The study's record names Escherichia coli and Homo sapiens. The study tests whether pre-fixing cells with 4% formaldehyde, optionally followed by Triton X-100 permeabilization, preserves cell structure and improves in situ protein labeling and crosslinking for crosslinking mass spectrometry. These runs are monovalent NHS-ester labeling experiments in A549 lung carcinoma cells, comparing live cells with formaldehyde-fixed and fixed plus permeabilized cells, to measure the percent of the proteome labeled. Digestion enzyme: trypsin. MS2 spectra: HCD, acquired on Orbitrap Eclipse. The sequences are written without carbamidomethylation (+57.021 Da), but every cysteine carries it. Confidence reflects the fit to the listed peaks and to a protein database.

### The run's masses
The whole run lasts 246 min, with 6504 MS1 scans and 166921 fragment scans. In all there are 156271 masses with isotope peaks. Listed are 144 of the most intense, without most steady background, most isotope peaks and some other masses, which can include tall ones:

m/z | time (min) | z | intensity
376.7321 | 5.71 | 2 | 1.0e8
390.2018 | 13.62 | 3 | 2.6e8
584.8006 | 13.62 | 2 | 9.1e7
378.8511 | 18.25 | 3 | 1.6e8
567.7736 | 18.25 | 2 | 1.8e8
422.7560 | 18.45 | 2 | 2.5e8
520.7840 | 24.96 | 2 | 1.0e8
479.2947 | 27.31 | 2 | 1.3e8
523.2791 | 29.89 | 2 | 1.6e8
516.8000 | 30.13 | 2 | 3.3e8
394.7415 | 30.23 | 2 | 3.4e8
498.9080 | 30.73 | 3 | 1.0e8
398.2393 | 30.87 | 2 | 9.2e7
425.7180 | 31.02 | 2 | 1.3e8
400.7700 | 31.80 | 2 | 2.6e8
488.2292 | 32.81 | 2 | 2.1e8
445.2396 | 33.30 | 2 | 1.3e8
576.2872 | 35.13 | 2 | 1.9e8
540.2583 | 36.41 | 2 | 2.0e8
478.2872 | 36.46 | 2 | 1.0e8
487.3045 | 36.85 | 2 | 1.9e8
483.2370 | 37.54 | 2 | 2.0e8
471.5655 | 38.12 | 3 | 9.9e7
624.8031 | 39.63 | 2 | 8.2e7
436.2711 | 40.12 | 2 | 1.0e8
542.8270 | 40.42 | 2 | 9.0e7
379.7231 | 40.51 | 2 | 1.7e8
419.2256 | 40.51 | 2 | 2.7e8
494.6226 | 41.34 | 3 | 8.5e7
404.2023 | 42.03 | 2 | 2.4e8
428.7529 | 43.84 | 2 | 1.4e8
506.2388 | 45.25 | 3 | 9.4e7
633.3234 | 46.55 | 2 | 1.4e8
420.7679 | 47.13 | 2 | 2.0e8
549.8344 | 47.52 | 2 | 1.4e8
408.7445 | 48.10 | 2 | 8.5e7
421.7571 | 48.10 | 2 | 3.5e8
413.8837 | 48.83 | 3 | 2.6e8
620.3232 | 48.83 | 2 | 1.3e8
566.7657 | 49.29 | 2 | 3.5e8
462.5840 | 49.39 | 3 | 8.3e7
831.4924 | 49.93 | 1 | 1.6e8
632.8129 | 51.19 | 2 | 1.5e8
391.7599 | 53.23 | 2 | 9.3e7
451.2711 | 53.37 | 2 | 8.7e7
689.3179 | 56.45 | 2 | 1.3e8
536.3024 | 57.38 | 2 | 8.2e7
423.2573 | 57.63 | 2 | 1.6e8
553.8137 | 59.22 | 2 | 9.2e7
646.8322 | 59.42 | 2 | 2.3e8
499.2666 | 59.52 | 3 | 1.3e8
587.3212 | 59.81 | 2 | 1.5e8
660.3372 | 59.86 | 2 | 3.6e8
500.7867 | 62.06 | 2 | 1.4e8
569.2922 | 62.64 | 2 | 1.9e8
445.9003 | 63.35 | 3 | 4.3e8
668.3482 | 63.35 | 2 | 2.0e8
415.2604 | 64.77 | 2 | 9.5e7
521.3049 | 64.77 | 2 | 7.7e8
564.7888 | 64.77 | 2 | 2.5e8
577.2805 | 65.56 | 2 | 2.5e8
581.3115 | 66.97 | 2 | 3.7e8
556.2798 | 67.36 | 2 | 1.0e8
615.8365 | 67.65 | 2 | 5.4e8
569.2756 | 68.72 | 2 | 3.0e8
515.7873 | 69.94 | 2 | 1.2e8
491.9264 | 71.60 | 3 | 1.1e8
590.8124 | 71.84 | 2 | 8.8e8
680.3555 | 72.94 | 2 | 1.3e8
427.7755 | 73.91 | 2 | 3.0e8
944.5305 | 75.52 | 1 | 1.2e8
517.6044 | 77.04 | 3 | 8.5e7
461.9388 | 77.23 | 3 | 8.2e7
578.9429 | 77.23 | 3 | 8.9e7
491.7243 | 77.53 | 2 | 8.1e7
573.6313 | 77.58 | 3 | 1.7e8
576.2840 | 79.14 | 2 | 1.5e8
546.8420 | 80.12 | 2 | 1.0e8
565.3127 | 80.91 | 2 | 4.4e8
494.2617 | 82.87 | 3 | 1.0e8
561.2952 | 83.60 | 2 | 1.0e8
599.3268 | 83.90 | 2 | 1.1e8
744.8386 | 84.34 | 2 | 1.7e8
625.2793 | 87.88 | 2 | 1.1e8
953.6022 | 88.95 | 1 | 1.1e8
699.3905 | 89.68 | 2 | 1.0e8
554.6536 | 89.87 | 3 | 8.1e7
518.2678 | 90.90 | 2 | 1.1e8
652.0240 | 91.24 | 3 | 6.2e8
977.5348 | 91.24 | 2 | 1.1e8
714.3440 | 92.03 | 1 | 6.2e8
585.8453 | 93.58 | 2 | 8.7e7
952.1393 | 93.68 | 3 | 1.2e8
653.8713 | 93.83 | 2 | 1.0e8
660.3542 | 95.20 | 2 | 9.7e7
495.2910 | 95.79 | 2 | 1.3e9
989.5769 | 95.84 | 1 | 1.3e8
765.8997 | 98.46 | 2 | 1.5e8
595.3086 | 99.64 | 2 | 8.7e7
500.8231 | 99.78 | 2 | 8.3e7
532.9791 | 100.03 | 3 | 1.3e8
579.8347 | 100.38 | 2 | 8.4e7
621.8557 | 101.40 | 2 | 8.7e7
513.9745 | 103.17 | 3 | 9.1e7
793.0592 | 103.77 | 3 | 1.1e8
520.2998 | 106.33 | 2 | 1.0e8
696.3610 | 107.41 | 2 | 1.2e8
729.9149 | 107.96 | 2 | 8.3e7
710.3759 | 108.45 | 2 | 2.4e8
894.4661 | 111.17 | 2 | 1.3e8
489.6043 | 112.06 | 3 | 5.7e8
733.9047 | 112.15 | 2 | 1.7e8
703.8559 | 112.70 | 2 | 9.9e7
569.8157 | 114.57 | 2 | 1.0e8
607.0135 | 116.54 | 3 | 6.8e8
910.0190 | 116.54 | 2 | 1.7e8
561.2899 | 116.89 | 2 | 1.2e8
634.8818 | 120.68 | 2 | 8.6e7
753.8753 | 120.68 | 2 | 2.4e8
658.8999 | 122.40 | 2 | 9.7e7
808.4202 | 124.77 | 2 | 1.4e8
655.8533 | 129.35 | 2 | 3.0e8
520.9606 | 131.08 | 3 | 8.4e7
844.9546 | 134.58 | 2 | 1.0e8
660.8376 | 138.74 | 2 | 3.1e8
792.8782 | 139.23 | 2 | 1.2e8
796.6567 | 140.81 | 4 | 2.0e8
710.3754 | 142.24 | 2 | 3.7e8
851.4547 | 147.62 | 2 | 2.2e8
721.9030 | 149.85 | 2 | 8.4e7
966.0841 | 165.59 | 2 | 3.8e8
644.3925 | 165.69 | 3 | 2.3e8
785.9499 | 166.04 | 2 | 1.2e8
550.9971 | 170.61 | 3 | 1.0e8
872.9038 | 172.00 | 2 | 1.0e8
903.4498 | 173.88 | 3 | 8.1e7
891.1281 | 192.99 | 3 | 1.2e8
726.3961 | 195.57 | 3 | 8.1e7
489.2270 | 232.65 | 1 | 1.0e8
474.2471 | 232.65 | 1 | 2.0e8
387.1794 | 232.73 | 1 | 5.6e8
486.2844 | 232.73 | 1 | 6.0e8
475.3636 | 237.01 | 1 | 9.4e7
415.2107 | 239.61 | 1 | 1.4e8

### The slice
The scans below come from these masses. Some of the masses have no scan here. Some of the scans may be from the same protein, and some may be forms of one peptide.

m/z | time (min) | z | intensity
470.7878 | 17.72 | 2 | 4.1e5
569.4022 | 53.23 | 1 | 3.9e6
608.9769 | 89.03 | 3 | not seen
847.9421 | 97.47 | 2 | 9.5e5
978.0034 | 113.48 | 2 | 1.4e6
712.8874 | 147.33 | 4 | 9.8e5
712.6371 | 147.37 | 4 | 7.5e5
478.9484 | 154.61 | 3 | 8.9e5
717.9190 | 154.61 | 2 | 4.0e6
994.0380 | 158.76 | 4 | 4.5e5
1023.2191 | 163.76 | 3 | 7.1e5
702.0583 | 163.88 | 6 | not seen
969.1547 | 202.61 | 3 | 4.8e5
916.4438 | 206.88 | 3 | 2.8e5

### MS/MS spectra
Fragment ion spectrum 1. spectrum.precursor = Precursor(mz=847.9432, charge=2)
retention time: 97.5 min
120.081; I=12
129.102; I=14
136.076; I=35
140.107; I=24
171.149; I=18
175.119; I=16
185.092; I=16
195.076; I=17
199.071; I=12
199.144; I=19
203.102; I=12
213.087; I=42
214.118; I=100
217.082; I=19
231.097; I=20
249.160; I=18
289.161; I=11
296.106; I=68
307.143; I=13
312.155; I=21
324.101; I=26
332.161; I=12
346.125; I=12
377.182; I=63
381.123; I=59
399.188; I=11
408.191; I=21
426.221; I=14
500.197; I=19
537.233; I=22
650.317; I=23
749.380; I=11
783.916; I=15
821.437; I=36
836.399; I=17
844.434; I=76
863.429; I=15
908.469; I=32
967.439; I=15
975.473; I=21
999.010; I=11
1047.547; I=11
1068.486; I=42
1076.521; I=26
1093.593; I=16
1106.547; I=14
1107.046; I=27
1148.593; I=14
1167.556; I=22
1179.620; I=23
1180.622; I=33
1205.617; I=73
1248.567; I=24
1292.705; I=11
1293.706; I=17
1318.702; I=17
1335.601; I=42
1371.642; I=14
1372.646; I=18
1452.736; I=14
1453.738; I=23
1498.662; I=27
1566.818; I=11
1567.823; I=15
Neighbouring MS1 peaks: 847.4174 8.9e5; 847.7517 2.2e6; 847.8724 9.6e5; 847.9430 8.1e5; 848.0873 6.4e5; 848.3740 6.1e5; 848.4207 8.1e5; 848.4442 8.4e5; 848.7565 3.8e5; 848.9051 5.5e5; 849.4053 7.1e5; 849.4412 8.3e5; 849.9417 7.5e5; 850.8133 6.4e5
What it could be:
1. VNYIGTK[+56.0262]NVIETCK (confidence 90%)
From: Sterol-4-alpha-carboxylate 3-dehydrogenase, decarboxylating (NSDHL, Q15738)
Peak assignments:
120.081; I=12 [?]
129.102; I=14 [y1-H2O]
136.076; I=35 [immonium Y]
140.107; I=24 [?]
171.149; I=18 [?]
175.119; I=16 [?]
185.092; I=16 [?]
195.076; I=17 [?]
199.071; I=12 [?]
199.144; I=19 [?]
203.102; I=12 [?]
213.087; I=42 [?]
214.118; I=100 [b2]
217.082; I=19 [?]
231.097; I=20 [?]
249.160; I=18 [?]
289.161; I=11 [?]
296.106; I=68 [?]
307.143; I=13 [y2]
312.155; I=21 [?]
324.101; I=26 [?]
332.161; I=12 [?]
346.125; I=12 [?]
377.182; I=63 [b3]
381.123; I=59 [?]
399.188; I=11 [?]
408.191; I=21 [y3]
426.221; I=14 [?]
500.197; I=19 [?]
537.233; I=22 [y4]
650.317; I=23 [y5]
749.380; I=11 [y6]
783.916; I=15 [?]
821.437; I=36 [?]
836.399; I=17 [?]
844.434; I=76 [?]
863.429; I=15 [y7]
908.469; I=32 [?]
967.439; I=15 [?]
975.473; I=21 [?]
999.010; I=11 [?]
1047.547; I=11 [y8]
1068.486; I=42 [?]
1076.521; I=26 [?]
1093.593; I=16 [?]
1106.547; I=14 [?]
1107.046; I=27 [?]
1148.593; I=14 [y9]
1167.556; I=22 [?]
1179.620; I=23 [?]
1180.622; I=33 [?]
1205.617; I=73 [y10]
1248.567; I=24 [?]
1292.705; I=11 [?]
1293.706; I=17 [?]
1318.702; I=17 [y11]
1335.601; I=42 [?]
1371.642; I=14 [?]
1372.646; I=18 [?]
1452.736; I=14 [?]
1453.738; I=23 [?]
1498.662; I=27 [?]
1566.818; I=11 [?]
1567.823; I=15 [?]

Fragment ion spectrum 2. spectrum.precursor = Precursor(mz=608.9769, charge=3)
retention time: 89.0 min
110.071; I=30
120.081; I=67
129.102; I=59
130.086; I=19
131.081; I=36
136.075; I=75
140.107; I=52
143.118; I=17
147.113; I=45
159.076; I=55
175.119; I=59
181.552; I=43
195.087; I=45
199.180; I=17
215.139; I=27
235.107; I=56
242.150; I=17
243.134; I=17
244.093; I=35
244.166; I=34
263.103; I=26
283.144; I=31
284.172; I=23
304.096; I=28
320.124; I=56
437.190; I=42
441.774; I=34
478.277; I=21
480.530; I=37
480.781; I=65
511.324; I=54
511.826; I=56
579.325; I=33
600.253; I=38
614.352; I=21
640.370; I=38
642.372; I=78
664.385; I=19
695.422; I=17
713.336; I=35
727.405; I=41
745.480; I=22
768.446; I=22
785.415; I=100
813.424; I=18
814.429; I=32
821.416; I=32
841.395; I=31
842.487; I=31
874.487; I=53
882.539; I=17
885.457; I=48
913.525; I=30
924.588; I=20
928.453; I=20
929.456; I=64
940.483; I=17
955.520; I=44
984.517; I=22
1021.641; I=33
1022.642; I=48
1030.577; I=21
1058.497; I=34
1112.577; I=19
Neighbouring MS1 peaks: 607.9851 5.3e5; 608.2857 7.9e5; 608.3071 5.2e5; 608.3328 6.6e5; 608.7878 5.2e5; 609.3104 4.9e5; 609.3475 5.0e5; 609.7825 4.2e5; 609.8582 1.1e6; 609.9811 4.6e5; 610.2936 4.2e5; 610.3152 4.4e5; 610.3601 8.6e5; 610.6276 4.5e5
What it could be:
1. HGNQYIQVNEPWK[+56.0262]R (confidence 85%)
From: Methionine--tRNA ligase, cytoplasmic (MARS1, P56192)
Peak assignments:
110.071; I=30 [immonium H]
120.081; I=67 [?]
129.102; I=59 [?]
130.086; I=19 [?]
131.081; I=36 [?]
136.075; I=75 [immonium Y]
140.107; I=52 [?]
143.118; I=17 [?]
147.113; I=45 [?]
159.076; I=55 [?]
175.119; I=59 [y1]
181.552; I=43 [?]
195.087; I=45 [b2]
199.180; I=17 [?]
215.139; I=27 [?]
235.107; I=56 [?]
242.150; I=17 [?]
243.134; I=17 [?]
244.093; I=35 [?]
244.166; I=34 [?]
263.103; I=26 [?]
283.144; I=31 [?]
284.172; I=23 [?]
304.096; I=28 [?]
320.124; I=56 [?]
437.190; I=42 [b4]
441.774; I=34 [?]
478.277; I=21 [?]
480.530; I=37 [?]
480.781; I=65 [?]
511.324; I=54 [?]
511.826; I=56 [?]
579.325; I=33 [?]
600.253; I=38 [b5]
614.352; I=21 [?]
640.370; I=38 [?]
642.372; I=78 [y4]
664.385; I=19 [?]
695.422; I=17 [?]
713.336; I=35 [b6]
727.405; I=41 [?]
745.480; I=22 [?]
768.446; I=22 [?]
785.415; I=100 [?]
813.424; I=18 [?]
814.429; I=32 [?]
821.416; I=32 [?]
841.395; I=31 [b7]
842.487; I=31 [?]
874.487; I=53 [?]
882.539; I=17 [?]
885.457; I=48 [y6]
913.525; I=30 [?]
924.588; I=20 [?]
928.453; I=20 [?]
929.456; I=64 [?]
940.483; I=17 [?]
955.520; I=44 [?]
984.517; I=22 [y7]
1021.641; I=33 [?]
1022.642; I=48 [?]
1030.577; I=21 [?]
1058.497; I=34 [?]
1112.577; I=19 [y8]

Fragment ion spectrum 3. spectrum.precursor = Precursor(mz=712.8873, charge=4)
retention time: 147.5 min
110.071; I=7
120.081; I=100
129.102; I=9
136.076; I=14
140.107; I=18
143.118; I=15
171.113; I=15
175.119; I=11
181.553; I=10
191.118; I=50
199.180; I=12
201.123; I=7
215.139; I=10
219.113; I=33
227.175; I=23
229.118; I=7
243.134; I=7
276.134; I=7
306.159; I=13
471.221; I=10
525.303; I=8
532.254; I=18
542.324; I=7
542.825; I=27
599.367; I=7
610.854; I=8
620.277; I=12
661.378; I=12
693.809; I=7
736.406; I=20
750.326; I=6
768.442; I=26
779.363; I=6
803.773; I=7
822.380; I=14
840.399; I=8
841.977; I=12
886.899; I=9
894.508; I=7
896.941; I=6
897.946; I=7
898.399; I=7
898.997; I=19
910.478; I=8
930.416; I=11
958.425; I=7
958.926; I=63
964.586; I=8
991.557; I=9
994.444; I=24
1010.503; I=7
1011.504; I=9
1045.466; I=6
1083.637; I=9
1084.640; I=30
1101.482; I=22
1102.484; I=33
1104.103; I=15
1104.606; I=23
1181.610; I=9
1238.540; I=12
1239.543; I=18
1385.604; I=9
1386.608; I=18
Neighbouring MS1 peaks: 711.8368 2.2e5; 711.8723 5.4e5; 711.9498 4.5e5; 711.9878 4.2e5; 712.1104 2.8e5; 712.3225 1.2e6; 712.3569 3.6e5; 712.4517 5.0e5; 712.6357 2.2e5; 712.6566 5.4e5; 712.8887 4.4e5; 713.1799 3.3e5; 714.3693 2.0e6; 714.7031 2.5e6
What it could be:
1. AVLGANDPEK[+56.0262]NFLTTAIRPHGIFGPR isolated at M+1 (confidence 40%)
From: Sterol-4-alpha-carboxylate 3-dehydrogenase, decarboxylating (NSDHL, Q15738), if the peptide is right
Peak assignments:
110.071; I=7 [immonium H]
120.081; I=100 [immonium F]
129.102; I=9 [?]
136.076; I=14 [?]
140.107; I=18 [?]
143.118; I=15 [a2]
171.113; I=15 [b2]
175.119; I=11 [y1]
181.553; I=10 [?]
191.118; I=50 [?]
199.180; I=12 [?]
201.123; I=7 [?]
215.139; I=10 [?]
219.113; I=33 [?]
227.175; I=23 [?]
229.118; I=7 [?]
243.134; I=7 [?]
276.134; I=7 [?]
306.159; I=13 [?]
471.221; I=10 [?]
525.303; I=8 [?]
532.254; I=18 [?]
542.324; I=7 [?]
542.825; I=27 [?]
599.367; I=7 [?]
610.854; I=8 [y11++]
620.277; I=12 [?]
661.378; I=12 [y12++]
693.809; I=7 [?]
736.406; I=20 [y19+++]
750.326; I=6 [?]
768.442; I=26 [y14++]
779.363; I=6 [?]
803.773; I=7 [?]
822.380; I=14 [?]
840.399; I=8 [?]
841.977; I=12 [y15++]
886.899; I=9 [?]
894.508; I=7 [?]
896.941; I=6 [?]
897.946; I=7 [?]
898.399; I=7 [?]
898.997; I=19 [y16++]
910.478; I=8 [?]
930.416; I=11 [?]
958.425; I=7 [?]
958.926; I=63 [?]
964.586; I=8 [?]
991.557; I=9 [?]
994.444; I=24 [?]
1010.503; I=7 [?]
1011.504; I=9 [?]
1045.466; I=6 [?]
1083.637; I=9 [?]
1084.640; I=30 [?]
1101.482; I=22 [?]
1102.484; I=33 [?]
1104.103; I=15 [y19++]
1104.606; I=23 [y19++ iso1]
1181.610; I=9 [?]
1238.540; I=12 [?]
1239.543; I=18 [?]
1385.604; I=9 [?]
1386.608; I=18 [?]

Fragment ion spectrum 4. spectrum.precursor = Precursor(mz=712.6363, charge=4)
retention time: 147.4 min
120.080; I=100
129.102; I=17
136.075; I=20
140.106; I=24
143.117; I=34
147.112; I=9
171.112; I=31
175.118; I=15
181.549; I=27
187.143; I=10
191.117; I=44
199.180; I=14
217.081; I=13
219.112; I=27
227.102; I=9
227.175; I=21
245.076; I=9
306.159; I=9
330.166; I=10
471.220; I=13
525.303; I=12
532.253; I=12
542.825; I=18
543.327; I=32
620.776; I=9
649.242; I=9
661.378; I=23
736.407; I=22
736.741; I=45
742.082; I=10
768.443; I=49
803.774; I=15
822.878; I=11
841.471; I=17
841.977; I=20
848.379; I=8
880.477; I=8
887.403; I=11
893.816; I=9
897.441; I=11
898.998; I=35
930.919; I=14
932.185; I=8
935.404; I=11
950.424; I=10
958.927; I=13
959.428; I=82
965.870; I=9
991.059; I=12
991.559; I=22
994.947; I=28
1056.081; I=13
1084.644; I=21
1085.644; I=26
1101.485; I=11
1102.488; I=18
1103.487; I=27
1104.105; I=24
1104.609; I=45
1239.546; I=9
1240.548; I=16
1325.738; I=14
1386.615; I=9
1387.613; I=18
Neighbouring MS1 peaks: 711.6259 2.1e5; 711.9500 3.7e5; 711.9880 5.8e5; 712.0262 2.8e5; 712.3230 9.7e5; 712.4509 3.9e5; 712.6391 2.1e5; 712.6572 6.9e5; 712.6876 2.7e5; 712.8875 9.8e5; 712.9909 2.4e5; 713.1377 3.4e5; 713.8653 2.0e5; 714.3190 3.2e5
What it could be:
1. AVLGANDPEK[+56.0262]NFLTTAIRPHGIFGPR (confidence 40%)
From: Sterol-4-alpha-carboxylate 3-dehydrogenase, decarboxylating (NSDHL, Q15738), if the peptide is right
Peak assignments:
120.080; I=100 [immonium F]
129.102; I=17 [?]
136.075; I=20 [?]
140.106; I=24 [?]
143.117; I=34 [a2]
147.112; I=9 [?]
171.112; I=31 [b2]
175.118; I=15 [y1]
181.549; I=27 [?]
187.143; I=10 [?]
191.117; I=44 [?]
199.180; I=14 [?]
217.081; I=13 [?]
219.112; I=27 [?]
227.102; I=9 [?]
227.175; I=21 [?]
245.076; I=9 [?]
306.159; I=9 [?]
330.166; I=10 [?]
471.220; I=13 [?]
525.303; I=12 [?]
532.253; I=12 [?]
542.825; I=18 [?]
543.327; I=32 [?]
620.776; I=9 [?]
649.242; I=9 [?]
661.378; I=23 [y12++]
736.407; I=22 [y19+++]
736.741; I=45 [y19+++ iso1]
742.082; I=10 [?]
768.443; I=49 [y14++]
803.774; I=15 [?]
822.878; I=11 [?]
841.471; I=17 [?]
841.977; I=20 [y15++]
848.379; I=8 [?]
880.477; I=8 [y8]
887.403; I=11 [?]
893.816; I=9 [?]
897.441; I=11 [?]
898.998; I=35 [y16++]
930.919; I=14 [?]
932.185; I=8 [?]
935.404; I=11 [?]
950.424; I=10 [?]
958.927; I=13 [?]
959.428; I=82 [?]
965.870; I=9 [?]
991.059; I=12 [y17++]
991.559; I=22 [y17++ iso1]
994.947; I=28 [?]
1056.081; I=13 [?]
1084.644; I=21 [?]
1085.644; I=26 [?]
1101.485; I=11 [?]
1102.488; I=18 [?]
1103.487; I=27 [?]
1104.105; I=24 [y19++]
1104.609; I=45 [y19++ iso1]
1239.546; I=9 [?]
1240.548; I=16 [?]
1325.738; I=14 [?]
1386.615; I=9 [?]
1387.613; I=18 [?]

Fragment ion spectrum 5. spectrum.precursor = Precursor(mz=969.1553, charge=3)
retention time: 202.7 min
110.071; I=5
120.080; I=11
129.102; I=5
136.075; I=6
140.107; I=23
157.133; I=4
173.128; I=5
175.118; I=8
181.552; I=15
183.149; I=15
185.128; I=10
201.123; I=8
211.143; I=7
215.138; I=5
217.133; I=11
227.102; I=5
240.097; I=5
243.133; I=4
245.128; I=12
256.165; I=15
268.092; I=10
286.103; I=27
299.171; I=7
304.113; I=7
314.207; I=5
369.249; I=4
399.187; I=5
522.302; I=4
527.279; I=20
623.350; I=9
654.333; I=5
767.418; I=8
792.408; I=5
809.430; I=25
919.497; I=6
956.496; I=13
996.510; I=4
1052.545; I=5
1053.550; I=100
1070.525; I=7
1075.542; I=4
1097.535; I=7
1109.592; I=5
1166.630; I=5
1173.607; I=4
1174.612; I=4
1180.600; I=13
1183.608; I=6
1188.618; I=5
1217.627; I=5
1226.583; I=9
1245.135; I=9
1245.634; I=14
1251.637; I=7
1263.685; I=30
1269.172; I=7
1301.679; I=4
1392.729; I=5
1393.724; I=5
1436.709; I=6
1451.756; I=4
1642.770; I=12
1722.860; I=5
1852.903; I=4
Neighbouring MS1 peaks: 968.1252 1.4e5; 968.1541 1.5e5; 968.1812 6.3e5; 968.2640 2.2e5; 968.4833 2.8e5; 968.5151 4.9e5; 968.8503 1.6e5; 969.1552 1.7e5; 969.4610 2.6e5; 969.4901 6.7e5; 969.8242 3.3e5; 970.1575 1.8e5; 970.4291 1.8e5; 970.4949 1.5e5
What it could be:
1. DSTLGGK[+56.0262]AFHITNDEPIPFWTFLSR (confidence 85%)
From: Sterol-4-alpha-carboxylate 3-dehydrogenase, decarboxylating (NSDHL, Q15738)
Peak assignments:
110.071; I=5 [immonium H]
120.080; I=11 [immonium F]
129.102; I=5 [?]
136.075; I=6 [?]
140.107; I=23 [?]
157.133; I=4 [?]
173.128; I=5 [int. LS-CO]
175.118; I=8 [y1]
181.552; I=15 [?]
183.149; I=15 [int. PI-CO]
185.128; I=10 [?]
201.123; I=8 [int. LS]
211.143; I=7 [int. PI]
215.138; I=5 [int. TL]
217.133; I=11 [int. PF-CO]
227.102; I=5 [int. EP]
240.097; I=5 [?]
243.133; I=4 [?]
245.128; I=12 [int. PF]
256.165; I=15 [int. K[+56.0262]A]
268.092; I=10 [?]
286.103; I=27 [b3-H2O]
299.171; I=7 [int. GGK[+56.0262]]
304.113; I=7 [b3]
314.207; I=5 [?]
369.249; I=4 [?]
399.187; I=5 [b4-H2O]
522.302; I=4 [y4]
527.279; I=20 [y8++]
623.350; I=9 [y5]
654.333; I=5 [?]
767.418; I=8 [?]
792.408; I=5 [y6-NH3]
809.430; I=25 [y6]
919.497; I=6 [?]
956.496; I=13 [y7]
996.510; I=4 [?]
1052.545; I=5 [?]
1053.550; I=100 [y8]
1070.525; I=7 [b10]
1075.542; I=4 [?]
1097.535; I=7 [?]
1109.592; I=5 [?]
1166.630; I=5 [y9]
1173.607; I=4 [?]
1174.612; I=4 [?]
1180.600; I=13 [?]
1183.608; I=6 [b11]
1188.618; I=5 [?]
1217.627; I=5 [?]
1226.583; I=9 [?]
1245.135; I=9 [y21++]
1245.634; I=14 [y21++ iso1]
1251.637; I=7 [?]
1263.685; I=30 [y10]
1269.172; I=7 [?]
1301.679; I=4 [y22++]
1392.729; I=5 [y11]
1393.724; I=5 [y11 iso1]
1436.709; I=6 [?]
1451.756; I=4 [?]
1642.770; I=12 [b15]
1722.860; I=5 [y14]
1852.903; I=4 [b17]

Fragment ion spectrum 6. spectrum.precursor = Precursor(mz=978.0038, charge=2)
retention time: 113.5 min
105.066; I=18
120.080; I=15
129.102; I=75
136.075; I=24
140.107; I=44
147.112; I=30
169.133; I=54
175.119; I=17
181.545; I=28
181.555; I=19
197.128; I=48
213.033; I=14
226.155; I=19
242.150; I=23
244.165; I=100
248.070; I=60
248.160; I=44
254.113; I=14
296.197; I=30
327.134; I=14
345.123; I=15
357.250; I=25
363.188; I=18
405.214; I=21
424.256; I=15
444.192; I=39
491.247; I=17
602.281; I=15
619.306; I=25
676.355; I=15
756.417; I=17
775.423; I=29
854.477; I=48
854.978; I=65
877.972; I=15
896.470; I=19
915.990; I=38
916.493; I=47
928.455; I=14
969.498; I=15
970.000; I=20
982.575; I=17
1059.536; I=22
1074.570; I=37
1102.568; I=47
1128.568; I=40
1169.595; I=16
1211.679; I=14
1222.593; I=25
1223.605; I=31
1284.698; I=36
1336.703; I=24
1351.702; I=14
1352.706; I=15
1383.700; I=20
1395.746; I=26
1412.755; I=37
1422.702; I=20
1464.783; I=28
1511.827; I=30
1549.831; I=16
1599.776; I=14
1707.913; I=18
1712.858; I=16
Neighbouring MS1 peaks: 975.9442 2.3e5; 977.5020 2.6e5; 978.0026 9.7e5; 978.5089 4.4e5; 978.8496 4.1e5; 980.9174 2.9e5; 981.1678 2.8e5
What it could be:
1. SCPVVQSSQHLFLDLPK (confidence 99%)
From: Methionine--tRNA ligase, cytoplasmic (MARS1, P56192)
Peak assignments:
105.066; I=18 [?]
120.080; I=15 [immonium F]
129.102; I=75 [y1-H2O]
136.075; I=24 [?]
140.107; I=44 [?]
147.112; I=30 [y1]
169.133; I=54 [?]
175.119; I=17 [?]
181.545; I=28 [?]
181.555; I=19 [?]
197.128; I=48 [?]
213.033; I=14 [?]
226.155; I=19 [y2-H2O]
242.150; I=23 [?]
244.165; I=100 [y2]
248.070; I=60 [b2]
248.160; I=44 [?]
254.113; I=14 [?]
296.197; I=30 [int. PVV]
327.134; I=14 [?]
345.123; I=15 [b3]
357.250; I=25 [y3]
363.188; I=18 [?]
405.214; I=21 [?]
424.256; I=15 [int. PVVQ]
444.192; I=39 [b4]
491.247; I=17 [?]
602.281; I=15 [?]
619.306; I=25 [?]
676.355; I=15 [?]
756.417; I=17 [y13++]
775.423; I=29 [?]
854.477; I=48 [y15++]
854.978; I=65 [y15++ iso1]
877.972; I=15 [?]
896.470; I=19 [?]
915.990; I=38 [?]
916.493; I=47 [?]
928.455; I=14 [?]
969.498; I=15 [p-NH3++]
970.000; I=20 [p-NH3++ iso1]
982.575; I=17 [y8]
1059.536; I=22 [?]
1074.570; I=37 [?]
1102.568; I=47 [?]
1128.568; I=40 [?]
1169.595; I=16 [?]
1211.679; I=14 [?]
1222.593; I=25 [?]
1223.605; I=31 [?]
1284.698; I=36 [y11]
1336.703; I=24 [?]
1351.702; I=14 [?]
1352.706; I=15 [?]
1383.700; I=20 [?]
1395.746; I=26 [?]
1412.755; I=37 [y12]
1422.702; I=20 [?]
1464.783; I=28 [?]
1511.827; I=30 [y13]
1549.831; I=16 [?]
1599.776; I=14 [?]
1707.913; I=18 [?]
1712.858; I=16 [?]

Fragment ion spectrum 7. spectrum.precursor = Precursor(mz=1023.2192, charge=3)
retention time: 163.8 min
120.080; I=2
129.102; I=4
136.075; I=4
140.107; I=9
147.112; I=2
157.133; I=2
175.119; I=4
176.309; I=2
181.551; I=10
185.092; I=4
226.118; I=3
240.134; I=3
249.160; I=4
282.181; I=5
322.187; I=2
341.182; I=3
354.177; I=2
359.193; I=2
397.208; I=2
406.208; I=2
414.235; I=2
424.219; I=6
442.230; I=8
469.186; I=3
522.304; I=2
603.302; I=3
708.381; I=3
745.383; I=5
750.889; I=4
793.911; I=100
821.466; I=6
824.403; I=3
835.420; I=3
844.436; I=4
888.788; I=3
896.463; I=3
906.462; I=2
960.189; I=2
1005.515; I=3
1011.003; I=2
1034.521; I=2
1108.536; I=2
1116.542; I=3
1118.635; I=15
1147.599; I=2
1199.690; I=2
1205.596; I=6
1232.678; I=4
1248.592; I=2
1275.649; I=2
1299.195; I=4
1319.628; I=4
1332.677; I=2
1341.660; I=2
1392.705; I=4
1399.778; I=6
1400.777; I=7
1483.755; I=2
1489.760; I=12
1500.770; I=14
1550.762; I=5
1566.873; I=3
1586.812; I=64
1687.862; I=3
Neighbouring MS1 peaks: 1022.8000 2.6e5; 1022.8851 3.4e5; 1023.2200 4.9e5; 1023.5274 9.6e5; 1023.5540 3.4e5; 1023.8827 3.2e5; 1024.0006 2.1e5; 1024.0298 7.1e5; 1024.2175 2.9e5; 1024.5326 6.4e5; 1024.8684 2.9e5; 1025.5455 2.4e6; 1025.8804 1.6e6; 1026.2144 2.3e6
What it could be:
1. TSPK[+56.0262]PAVVETVTTAKPQQIQALMDEVTK isolated at M+1 (confidence 30%)
2. TSPKPAVVETVTTAK[+56.0262]PQQIQALMDEVTK isolated at M+1 (confidence 10%)
The site of the modification is ambiguous.
From: Methionine--tRNA ligase, cytoplasmic (MARS1, P56192), if the peptide is right
Peak assignments for the leading candidate:
120.080; I=2 [?]
129.102; I=4 [y1-H2O]
136.075; I=4 [?]
140.107; I=9 [?]
147.112; I=2 [y1]
157.133; I=2 [?]
175.119; I=4 [?]
176.309; I=2 [?]
181.551; I=10 [?]
185.092; I=4 [?]
226.118; I=3 [?]
240.134; I=3 [?]
249.160; I=4 [?]
282.181; I=5 [?]
322.187; I=2 [?]
341.182; I=3 [?]
354.177; I=2 [?]
359.193; I=2 [?]
397.208; I=2 [?]
406.208; I=2 [?]
414.235; I=2 [?]
424.219; I=6 [?]
442.230; I=8 [?]
469.186; I=3 [?]
522.304; I=2 [?]
603.302; I=3 [?]
708.381; I=3 [?]
745.383; I=5 [?]
750.889; I=4 [y13++]
793.911; I=100 [?]
821.466; I=6 [?]
824.403; I=3 [?]
835.420; I=3 [y7]
844.436; I=4 [?]
888.788; I=3 [?]
896.463; I=3 [?]
906.462; I=2 [y8]
960.189; I=2 [y26+++]
1005.515; I=3 [?]
1011.003; I=2 [?]
1034.521; I=2 [y9]
1108.536; I=2 [?]
1116.542; I=3 [?]
1118.635; I=15 [?]
1147.599; I=2 [y10]
1199.690; I=2 [?]
1205.596; I=6 [?]
1232.678; I=4 [?]
1248.592; I=2 [?]
1275.649; I=2 [y11]
1299.195; I=4 [y24++]
1319.628; I=4 [?]
1332.677; I=2 [?]
1341.660; I=2 [?]
1392.705; I=4 [?]
1399.778; I=6 [?]
1400.777; I=7 [?]
1483.755; I=2 [y13-NH3]
1489.760; I=12 [?]
1500.770; I=14 [y13]
1550.762; I=5 [?]
1566.873; I=3 [b15]
1586.812; I=64 [?]
1687.862; I=3 [?]

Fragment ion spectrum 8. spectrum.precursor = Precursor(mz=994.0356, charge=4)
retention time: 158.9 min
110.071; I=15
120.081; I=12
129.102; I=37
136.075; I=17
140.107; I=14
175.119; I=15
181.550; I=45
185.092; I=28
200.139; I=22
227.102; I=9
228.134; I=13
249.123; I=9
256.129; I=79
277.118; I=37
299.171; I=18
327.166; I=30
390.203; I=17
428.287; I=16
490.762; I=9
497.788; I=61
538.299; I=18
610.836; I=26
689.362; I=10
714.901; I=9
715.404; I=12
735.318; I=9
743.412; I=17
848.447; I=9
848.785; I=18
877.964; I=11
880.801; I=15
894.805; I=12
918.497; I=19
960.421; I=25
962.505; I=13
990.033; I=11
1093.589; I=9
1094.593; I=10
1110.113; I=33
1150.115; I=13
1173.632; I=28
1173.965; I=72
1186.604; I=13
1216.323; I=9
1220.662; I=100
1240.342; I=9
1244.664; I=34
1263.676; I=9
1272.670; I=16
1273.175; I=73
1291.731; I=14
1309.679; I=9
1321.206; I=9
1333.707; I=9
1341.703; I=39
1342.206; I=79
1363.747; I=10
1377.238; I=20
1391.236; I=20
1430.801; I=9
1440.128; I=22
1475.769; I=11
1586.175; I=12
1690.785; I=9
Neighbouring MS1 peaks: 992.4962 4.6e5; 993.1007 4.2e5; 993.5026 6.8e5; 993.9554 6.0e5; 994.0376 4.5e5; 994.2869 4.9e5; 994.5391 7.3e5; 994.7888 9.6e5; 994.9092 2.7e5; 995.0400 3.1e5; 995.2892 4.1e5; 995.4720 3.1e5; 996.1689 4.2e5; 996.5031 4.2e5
What it could be:
1. [+42.0106]-AAAAKPNNLSLVVHGPGDLRLENYPIPEPGPNEVLLR (confidence 90%)
From: Sorbitol dehydrogenase (SORD, Q00796)
Peak assignments:
110.071; I=15 [immonium H]
120.081; I=12 [?]
129.102; I=37 [?]
136.075; I=17 [immonium Y]
140.107; I=14 [?]
175.119; I=15 [y1]
181.550; I=45 [?]
185.092; I=28 [b2]
200.139; I=22 [int. AK]
227.102; I=9 [int. PE]
228.134; I=13 [b5++]
249.123; I=9 [?]
256.129; I=79 [b3]
277.118; I=37 [?]
299.171; I=18 [a4]
327.166; I=30 [b4]
390.203; I=17 [?]
428.287; I=16 [?]
490.762; I=9 [b10++]
497.788; I=61 [y9++]
538.299; I=18 [b11-H2O++]
610.836; I=26 [y11++]
689.362; I=10 [?]
714.901; I=9 [b14++]
715.404; I=12 [b14++ iso1]
735.318; I=9 [?]
743.412; I=17 [b15++]
848.447; I=9 [b24+++]
848.785; I=18 [b24+++ iso1]
877.964; I=11 [b18++]
880.801; I=15 [b25+++]
894.805; I=12 [y24+++]
918.497; I=19 [b26+++]
960.421; I=25 [?]
962.505; I=13 [b10-H2O]
990.033; I=11 [?]
1093.589; I=9 [?]
1094.593; I=10 [?]
1110.113; I=33 [y19++]
1150.115; I=13 [?]
1173.632; I=28 [y32+++]
1173.965; I=72 [y32+++ iso1]
1186.604; I=13 [?]
1216.323; I=9 [y33+++]
1220.662; I=100 [y11]
1240.342; I=9 [?]
1244.664; I=34 [y22++]
1263.676; I=9 [y35+++]
1272.670; I=16 [?]
1273.175; I=73 [y23++]
1291.731; I=14 [b13]
1309.679; I=9 [?]
1321.206; I=9 [?]
1333.707; I=9 [?]
1341.703; I=39 [y24++]
1342.206; I=79 [y24++ iso1]
1363.747; I=10 [?]
1377.238; I=20 [b26++]
1391.236; I=20 [y25++]
1430.801; I=9 [y13]
1440.128; I=22 [?]
1475.769; I=11 [?]
1586.175; I=12 [?]
1690.785; I=9 [?]

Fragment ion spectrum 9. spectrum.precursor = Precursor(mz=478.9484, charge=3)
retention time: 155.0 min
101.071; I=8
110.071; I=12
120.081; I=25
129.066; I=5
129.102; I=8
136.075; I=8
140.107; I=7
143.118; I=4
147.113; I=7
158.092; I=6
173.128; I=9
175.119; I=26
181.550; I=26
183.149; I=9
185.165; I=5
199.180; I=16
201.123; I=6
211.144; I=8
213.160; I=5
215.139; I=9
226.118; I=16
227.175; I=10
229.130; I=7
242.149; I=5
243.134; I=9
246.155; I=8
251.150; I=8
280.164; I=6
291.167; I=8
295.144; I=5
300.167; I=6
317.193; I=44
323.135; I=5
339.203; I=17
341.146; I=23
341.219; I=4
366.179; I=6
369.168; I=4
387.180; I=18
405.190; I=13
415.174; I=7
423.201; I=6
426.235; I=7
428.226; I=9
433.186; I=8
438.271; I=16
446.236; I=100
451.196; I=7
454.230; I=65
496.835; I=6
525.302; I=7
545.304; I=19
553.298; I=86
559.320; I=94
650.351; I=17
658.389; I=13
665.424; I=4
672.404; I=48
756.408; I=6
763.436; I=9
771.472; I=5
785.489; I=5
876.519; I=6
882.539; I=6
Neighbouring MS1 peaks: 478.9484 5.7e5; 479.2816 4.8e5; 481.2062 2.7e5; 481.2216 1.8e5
What it could be:
1. DPQLVPILIEAAR (confidence 99%)
From: Sterol-4-alpha-carboxylate 3-dehydrogenase, decarboxylating (NSDHL, Q15738)
Peak assignments:
101.071; I=8 [immonium Q]
110.071; I=12 [?]
120.081; I=25 [?]
129.066; I=5 [?]
129.102; I=8 [?]
136.075; I=8 [?]
140.107; I=7 [?]
143.118; I=4 [?]
147.113; I=7 [?]
158.092; I=6 [y1-NH3]
173.128; I=9 [?]
175.119; I=26 [y1]
181.550; I=26 [?]
183.149; I=9 [int. PI-CO]
185.165; I=5 [int. LV-CO]
199.180; I=16 [int. IL-CO]
201.123; I=6 [?]
211.144; I=8 [int. PI]
213.160; I=5 [int. LV]
215.139; I=9 [int. IE-CO]
226.118; I=16 [int. PQ]
227.175; I=10 [int. IL]
229.130; I=7 [y2-NH3]
242.149; I=5 [int. QL]
243.134; I=9 [int. IE]
246.155; I=8 [y2]
251.150; I=8 [?]
280.164; I=6 [y5++]
291.167; I=8 [?]
295.144; I=5 [?]
300.167; I=6 [y3-NH3]
317.193; I=44 [y3]
323.135; I=5 [b3-H2O]
339.203; I=17 [int. PQL]
341.146; I=23 [b3]
341.219; I=4 [int. QLV]
366.179; I=6 [?]
369.168; I=4 [?]
387.180; I=18 [?]
405.190; I=13 [?]
415.174; I=7 [?]
423.201; I=6 [?]
426.235; I=7 [a4]
428.226; I=9 [y4-H2O]
433.186; I=8 [?]
438.271; I=16 [int. PQLV]
446.236; I=100 [y4]
451.196; I=7 [?]
454.230; I=65 [b4]
496.835; I=6 [?]
525.302; I=7 [a5]
545.304; I=19 [?]
553.298; I=86 [b5]
559.320; I=94 [y5]
650.351; I=17 [b6]
658.389; I=13 [?]
665.424; I=4 [?]
672.404; I=48 [y6]
756.408; I=6 [?]
763.436; I=9 [b7]
771.472; I=5 [?]
785.489; I=5 [y7]
876.519; I=6 [b8]
882.539; I=6 [y8]

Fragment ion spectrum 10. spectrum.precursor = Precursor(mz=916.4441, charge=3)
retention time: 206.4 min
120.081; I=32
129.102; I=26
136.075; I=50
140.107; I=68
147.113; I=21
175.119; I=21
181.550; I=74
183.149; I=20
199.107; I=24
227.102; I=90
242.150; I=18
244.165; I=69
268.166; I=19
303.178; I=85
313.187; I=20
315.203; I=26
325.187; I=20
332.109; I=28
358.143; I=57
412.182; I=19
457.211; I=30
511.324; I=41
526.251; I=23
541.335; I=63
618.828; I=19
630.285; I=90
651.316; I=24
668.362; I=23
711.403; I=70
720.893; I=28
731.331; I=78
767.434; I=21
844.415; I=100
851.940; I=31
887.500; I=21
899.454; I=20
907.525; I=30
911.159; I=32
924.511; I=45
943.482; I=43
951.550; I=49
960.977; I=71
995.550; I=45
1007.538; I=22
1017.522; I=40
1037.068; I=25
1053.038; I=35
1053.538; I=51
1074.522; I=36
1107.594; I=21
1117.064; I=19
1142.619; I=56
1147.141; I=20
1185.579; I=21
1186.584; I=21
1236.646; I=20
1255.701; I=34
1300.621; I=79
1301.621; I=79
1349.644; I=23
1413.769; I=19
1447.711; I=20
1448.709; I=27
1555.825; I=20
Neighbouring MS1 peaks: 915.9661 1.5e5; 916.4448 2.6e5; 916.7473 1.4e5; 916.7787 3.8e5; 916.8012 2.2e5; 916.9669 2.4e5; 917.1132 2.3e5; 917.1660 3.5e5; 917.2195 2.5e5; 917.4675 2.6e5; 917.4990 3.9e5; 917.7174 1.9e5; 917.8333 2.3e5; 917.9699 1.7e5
What it could be:
1. AGMFVSK[+56.0262]FFGGYVPEMVLTPDDQR (confidence 35%)
From: Methionine--tRNA ligase, cytoplasmic (MARS1, P56192), if the peptide is right
Peak assignments:
120.081; I=32 [immonium F]
129.102; I=26 [?]
136.075; I=50 [immonium Y]
140.107; I=68 [?]
147.113; I=21 [?]
175.119; I=21 [y1]
181.550; I=74 [?]
183.149; I=20 [?]
199.107; I=24 [?]
227.102; I=90 [?]
242.150; I=18 [?]
244.165; I=69 [?]
268.166; I=19 [?]
303.178; I=85 [y2]
313.187; I=20 [?]
315.203; I=26 [?]
325.187; I=20 [?]
332.109; I=28 [?]
358.143; I=57 [int. PEM]
412.182; I=19 [?]
457.211; I=30 [int. VPEM]
511.324; I=41 [?]
526.251; I=23 [?]
541.335; I=63 [?]
618.828; I=19 [?]
630.285; I=90 [y5]
651.316; I=24 [?]
668.362; I=23 [?]
711.403; I=70 [?]
720.893; I=28 [?]
731.331; I=78 [y6]
767.434; I=21 [?]
844.415; I=100 [y7]
851.940; I=31 [?]
887.500; I=21 [?]
899.454; I=20 [?]
907.525; I=30 [?]
911.159; I=32 [?]
924.511; I=45 [?]
943.482; I=43 [y8]
951.550; I=49 [?]
960.977; I=71 [?]
995.550; I=45 [?]
1007.538; I=22 [?]
1017.522; I=40 [?]
1037.068; I=25 [?]
1053.038; I=35 [?]
1053.538; I=51 [?]
1074.522; I=36 [y9]
1107.594; I=21 [?]
1117.064; I=19 [?]
1142.619; I=56 [?]
1147.141; I=20 [?]
1185.579; I=21 [b11]
1186.584; I=21 [b11 iso1]
1236.646; I=20 [?]
1255.701; I=34 [?]
1300.621; I=79 [y11]
1301.621; I=79 [y22-NH3++]
1349.644; I=23 [?]
1413.769; I=19 [?]
1447.711; I=20 [b13]
1448.709; I=27 [b13 iso1]
1555.825; I=20 [?]

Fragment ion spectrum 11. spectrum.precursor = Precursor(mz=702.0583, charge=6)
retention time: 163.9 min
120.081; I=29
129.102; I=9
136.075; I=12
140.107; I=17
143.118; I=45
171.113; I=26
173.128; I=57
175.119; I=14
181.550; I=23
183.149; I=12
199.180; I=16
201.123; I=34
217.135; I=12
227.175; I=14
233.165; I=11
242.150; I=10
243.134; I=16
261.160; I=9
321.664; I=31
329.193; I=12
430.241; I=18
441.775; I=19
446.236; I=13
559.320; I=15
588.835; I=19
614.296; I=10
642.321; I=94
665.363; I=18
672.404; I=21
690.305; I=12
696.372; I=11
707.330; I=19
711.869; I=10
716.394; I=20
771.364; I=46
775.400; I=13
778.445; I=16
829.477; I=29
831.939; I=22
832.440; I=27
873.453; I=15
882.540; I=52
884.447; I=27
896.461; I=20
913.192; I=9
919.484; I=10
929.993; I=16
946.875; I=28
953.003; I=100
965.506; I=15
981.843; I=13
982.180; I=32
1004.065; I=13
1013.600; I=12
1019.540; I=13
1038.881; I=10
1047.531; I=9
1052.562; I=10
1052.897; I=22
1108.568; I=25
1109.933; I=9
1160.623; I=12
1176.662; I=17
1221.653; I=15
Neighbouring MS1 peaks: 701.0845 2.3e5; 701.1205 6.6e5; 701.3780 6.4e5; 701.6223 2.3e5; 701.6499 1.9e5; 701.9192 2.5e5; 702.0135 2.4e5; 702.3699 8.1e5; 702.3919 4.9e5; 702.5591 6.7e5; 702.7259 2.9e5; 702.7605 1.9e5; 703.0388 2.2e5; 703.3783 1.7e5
Relative to scan 9, the neutral mass is about 2772.48 Da heavier. The peaks in common include that scan's y1, y4, y5, y6 and y8.
What it could be:
1. AVLGANDPEKNFLTTAIRPHGIFGPRDPQLVPILIEAAR (confidence 60%)
From: Sterol-4-alpha-carboxylate 3-dehydrogenase, decarboxylating (NSDHL, Q15738), if the peptide is right
Peak assignments:
120.081; I=29 [immonium F]
129.102; I=9 [?]
136.075; I=12 [?]
140.107; I=17 [?]
143.118; I=45 [a2]
171.113; I=26 [b2]
173.128; I=57 [?]
175.119; I=14 [y1]
181.550; I=23 [?]
183.149; I=12 [?]
199.180; I=16 [?]
201.123; I=34 [?]
217.135; I=12 [?]
227.175; I=14 [?]
233.165; I=11 [?]
242.150; I=10 [?]
243.134; I=16 [?]
261.160; I=9 [?]
321.664; I=31 [?]
329.193; I=12 [?]
430.241; I=18 [?]
441.775; I=19 [y8++]
446.236; I=13 [y4]
559.320; I=15 [y5]
588.835; I=19 [?]
614.296; I=10 [?]
642.321; I=94 [?]
665.363; I=18 [?]
672.404; I=21 [y6]
690.305; I=12 [?]
696.372; I=11 [?]
707.330; I=19 [?]
711.869; I=10 [?]
716.394; I=20 [?]
771.364; I=46 [?]
775.400; I=13 [?]
778.445; I=16 [?]
829.477; I=29 [?]
831.939; I=22 [?]
832.440; I=27 [?]
873.453; I=15 [?]
882.540; I=52 [y8]
884.447; I=27 [?]
896.461; I=20 [?]
913.192; I=9 [y25+++]
919.484; I=10 [?]
929.993; I=16 [?]
946.875; I=28 [y26+++]
953.003; I=100 [?]
965.506; I=15 [?]
981.843; I=13 [?]
982.180; I=32 [?]
1004.065; I=13 [?]
1013.600; I=12 [?]
1019.540; I=13 [?]
1038.881; I=10 [?]
1047.531; I=9 [?]
1052.562; I=10 [?]
1052.897; I=22 [?]
1108.568; I=25 [?]
1109.933; I=9 [?]
1160.623; I=12 [?]
1176.662; I=17 [?]
1221.653; I=15 [?]

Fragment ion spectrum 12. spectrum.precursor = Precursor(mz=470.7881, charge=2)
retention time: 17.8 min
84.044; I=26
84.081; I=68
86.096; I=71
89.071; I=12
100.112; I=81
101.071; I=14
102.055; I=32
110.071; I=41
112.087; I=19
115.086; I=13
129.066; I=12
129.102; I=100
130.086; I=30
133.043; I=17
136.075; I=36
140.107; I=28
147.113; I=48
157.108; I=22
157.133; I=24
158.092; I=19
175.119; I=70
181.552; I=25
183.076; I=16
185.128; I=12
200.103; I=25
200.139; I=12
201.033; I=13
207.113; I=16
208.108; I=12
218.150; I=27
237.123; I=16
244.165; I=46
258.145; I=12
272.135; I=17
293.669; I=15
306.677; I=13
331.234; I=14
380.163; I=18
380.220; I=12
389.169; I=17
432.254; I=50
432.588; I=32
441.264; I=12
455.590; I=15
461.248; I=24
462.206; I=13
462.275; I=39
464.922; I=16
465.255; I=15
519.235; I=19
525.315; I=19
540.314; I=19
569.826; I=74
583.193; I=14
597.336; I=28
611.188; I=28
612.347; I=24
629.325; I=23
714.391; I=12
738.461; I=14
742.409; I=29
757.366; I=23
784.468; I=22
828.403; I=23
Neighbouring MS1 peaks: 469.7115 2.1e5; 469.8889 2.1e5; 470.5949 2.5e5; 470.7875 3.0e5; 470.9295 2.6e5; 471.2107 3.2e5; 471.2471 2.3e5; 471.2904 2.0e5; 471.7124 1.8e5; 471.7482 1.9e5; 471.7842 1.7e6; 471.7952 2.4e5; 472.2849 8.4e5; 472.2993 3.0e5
What it could be:
1. RPTLQAVR (confidence 90%)
From: Rho GTPase-activating protein 12 (ARHGAP12, Q8IWW6)
Peak assignments:
84.044; I=26 [immonium Q-NH3]
84.081; I=68 [?]
86.096; I=71 [immonium L/I]
89.071; I=12 [?]
100.112; I=81 [?]
101.071; I=14 [immonium Q]
102.055; I=32 [?]
110.071; I=41 [?]
112.087; I=19 [immonium R-NH3]
115.086; I=13 [?]
129.066; I=12 [?]
129.102; I=100 [?]
130.086; I=30 [?]
133.043; I=17 [?]
136.075; I=36 [?]
140.107; I=28 [?]
147.113; I=48 [?]
157.108; I=22 [y1-H2O]
157.133; I=24 [?]
158.092; I=19 [y1-NH3]
175.119; I=70 [y1]
181.552; I=25 [?]
183.076; I=16 [?]
185.128; I=12 [?]
200.103; I=25 [?]
200.139; I=12 [?]
201.033; I=13 [?]
207.113; I=16 [?]
208.108; I=12 [?]
218.150; I=27 [?]
237.123; I=16 [?]
244.165; I=46 [?]
258.145; I=12 [?]
272.135; I=17 [?]
293.669; I=15 [?]
306.677; I=13 [?]
331.234; I=14 [?]
380.163; I=18 [?]
380.220; I=12 [?]
389.169; I=17 [?]
432.254; I=50 [?]
432.588; I=32 [?]
441.264; I=12 [?]
455.590; I=15 [?]
461.248; I=24 [?]
462.206; I=13 [?]
462.275; I=39 [p-NH3++]
464.922; I=16 [?]
465.255; I=15 [?]
519.235; I=19 [?]
525.315; I=19 [?]
540.314; I=19 [?]
569.826; I=74 [?]
583.193; I=14 [?]
597.336; I=28 [?]
611.188; I=28 [?]
612.347; I=24 [?]
629.325; I=23 [?]
714.391; I=12 [?]
738.461; I=14 [?]
742.409; I=29 [?]
757.366; I=23 [?]
784.468; I=22 [y7]
828.403; I=23 [?]

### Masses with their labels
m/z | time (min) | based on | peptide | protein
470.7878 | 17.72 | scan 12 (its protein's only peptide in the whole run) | RPTLQAVR | ARHGAP12 (rests on one peptide)
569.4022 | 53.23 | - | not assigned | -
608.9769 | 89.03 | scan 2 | HGNQYIQVNEPWK[+56.0262]R | MARS1
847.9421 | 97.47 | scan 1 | VNYIGTK[+56.0262]NVIETCK | NSDHL
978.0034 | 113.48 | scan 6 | SCPVVQSSQHLFLDLPK | MARS1
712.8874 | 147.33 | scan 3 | AVLGANDPEK[+56.0262]NFLTTAIRPHGIFGPR isolated at M+1 (only a guess) | NSDHL, if the peptide is right
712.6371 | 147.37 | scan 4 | AVLGANDPEK[+56.0262]NFLTTAIRPHGIFGPR (only a guess) | NSDHL, if the peptide is right
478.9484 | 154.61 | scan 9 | DPQLVPILIEAAR | NSDHL
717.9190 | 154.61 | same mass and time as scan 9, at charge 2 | DPQLVPILIEAAR | NSDHL
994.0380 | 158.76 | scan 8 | [+42.0106]-AAAAKPNNLSLVVHGPGDLRLENYPIPEPGPNEVLLR | SORD
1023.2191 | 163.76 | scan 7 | TSPK[+56.0262]PAVVETVTTAKPQQIQALMDEVTK isolated at M+1 (only a guess) | MARS1, if the peptide is right
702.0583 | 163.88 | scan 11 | AVLGANDPEKNFLTTAIRPHGIFGPRDPQLVPILIEAAR (uncertain) | NSDHL, if the peptide is right
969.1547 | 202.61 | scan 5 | DSTLGGK[+56.0262]AFHITNDEPIPFWTFLSR | NSDHL
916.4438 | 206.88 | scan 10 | AGMFVSK[+56.0262]FFGGYVPEMVLTPDDQR (only a guess) | MARS1, if the peptide is right

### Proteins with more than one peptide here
- Scans 1, 5 and 9: 3 peptides of Sterol-4-alpha-carboxylate 3-dehydrogenase, decarboxylating (NSDHL, Q15738). These scans cover residues 120-133, 208-220 and 257-281 of its 373 residues. Scans 3, 4 and 11 may belong here too.
- Scans 2 and 6: 2 peptides of Methionine--tRNA ligase, cytoplasmic (MARS1, P56192). These scans cover residues 440-456 and 714-727 of its 900 residues. Scans 7 and 10 may belong here too.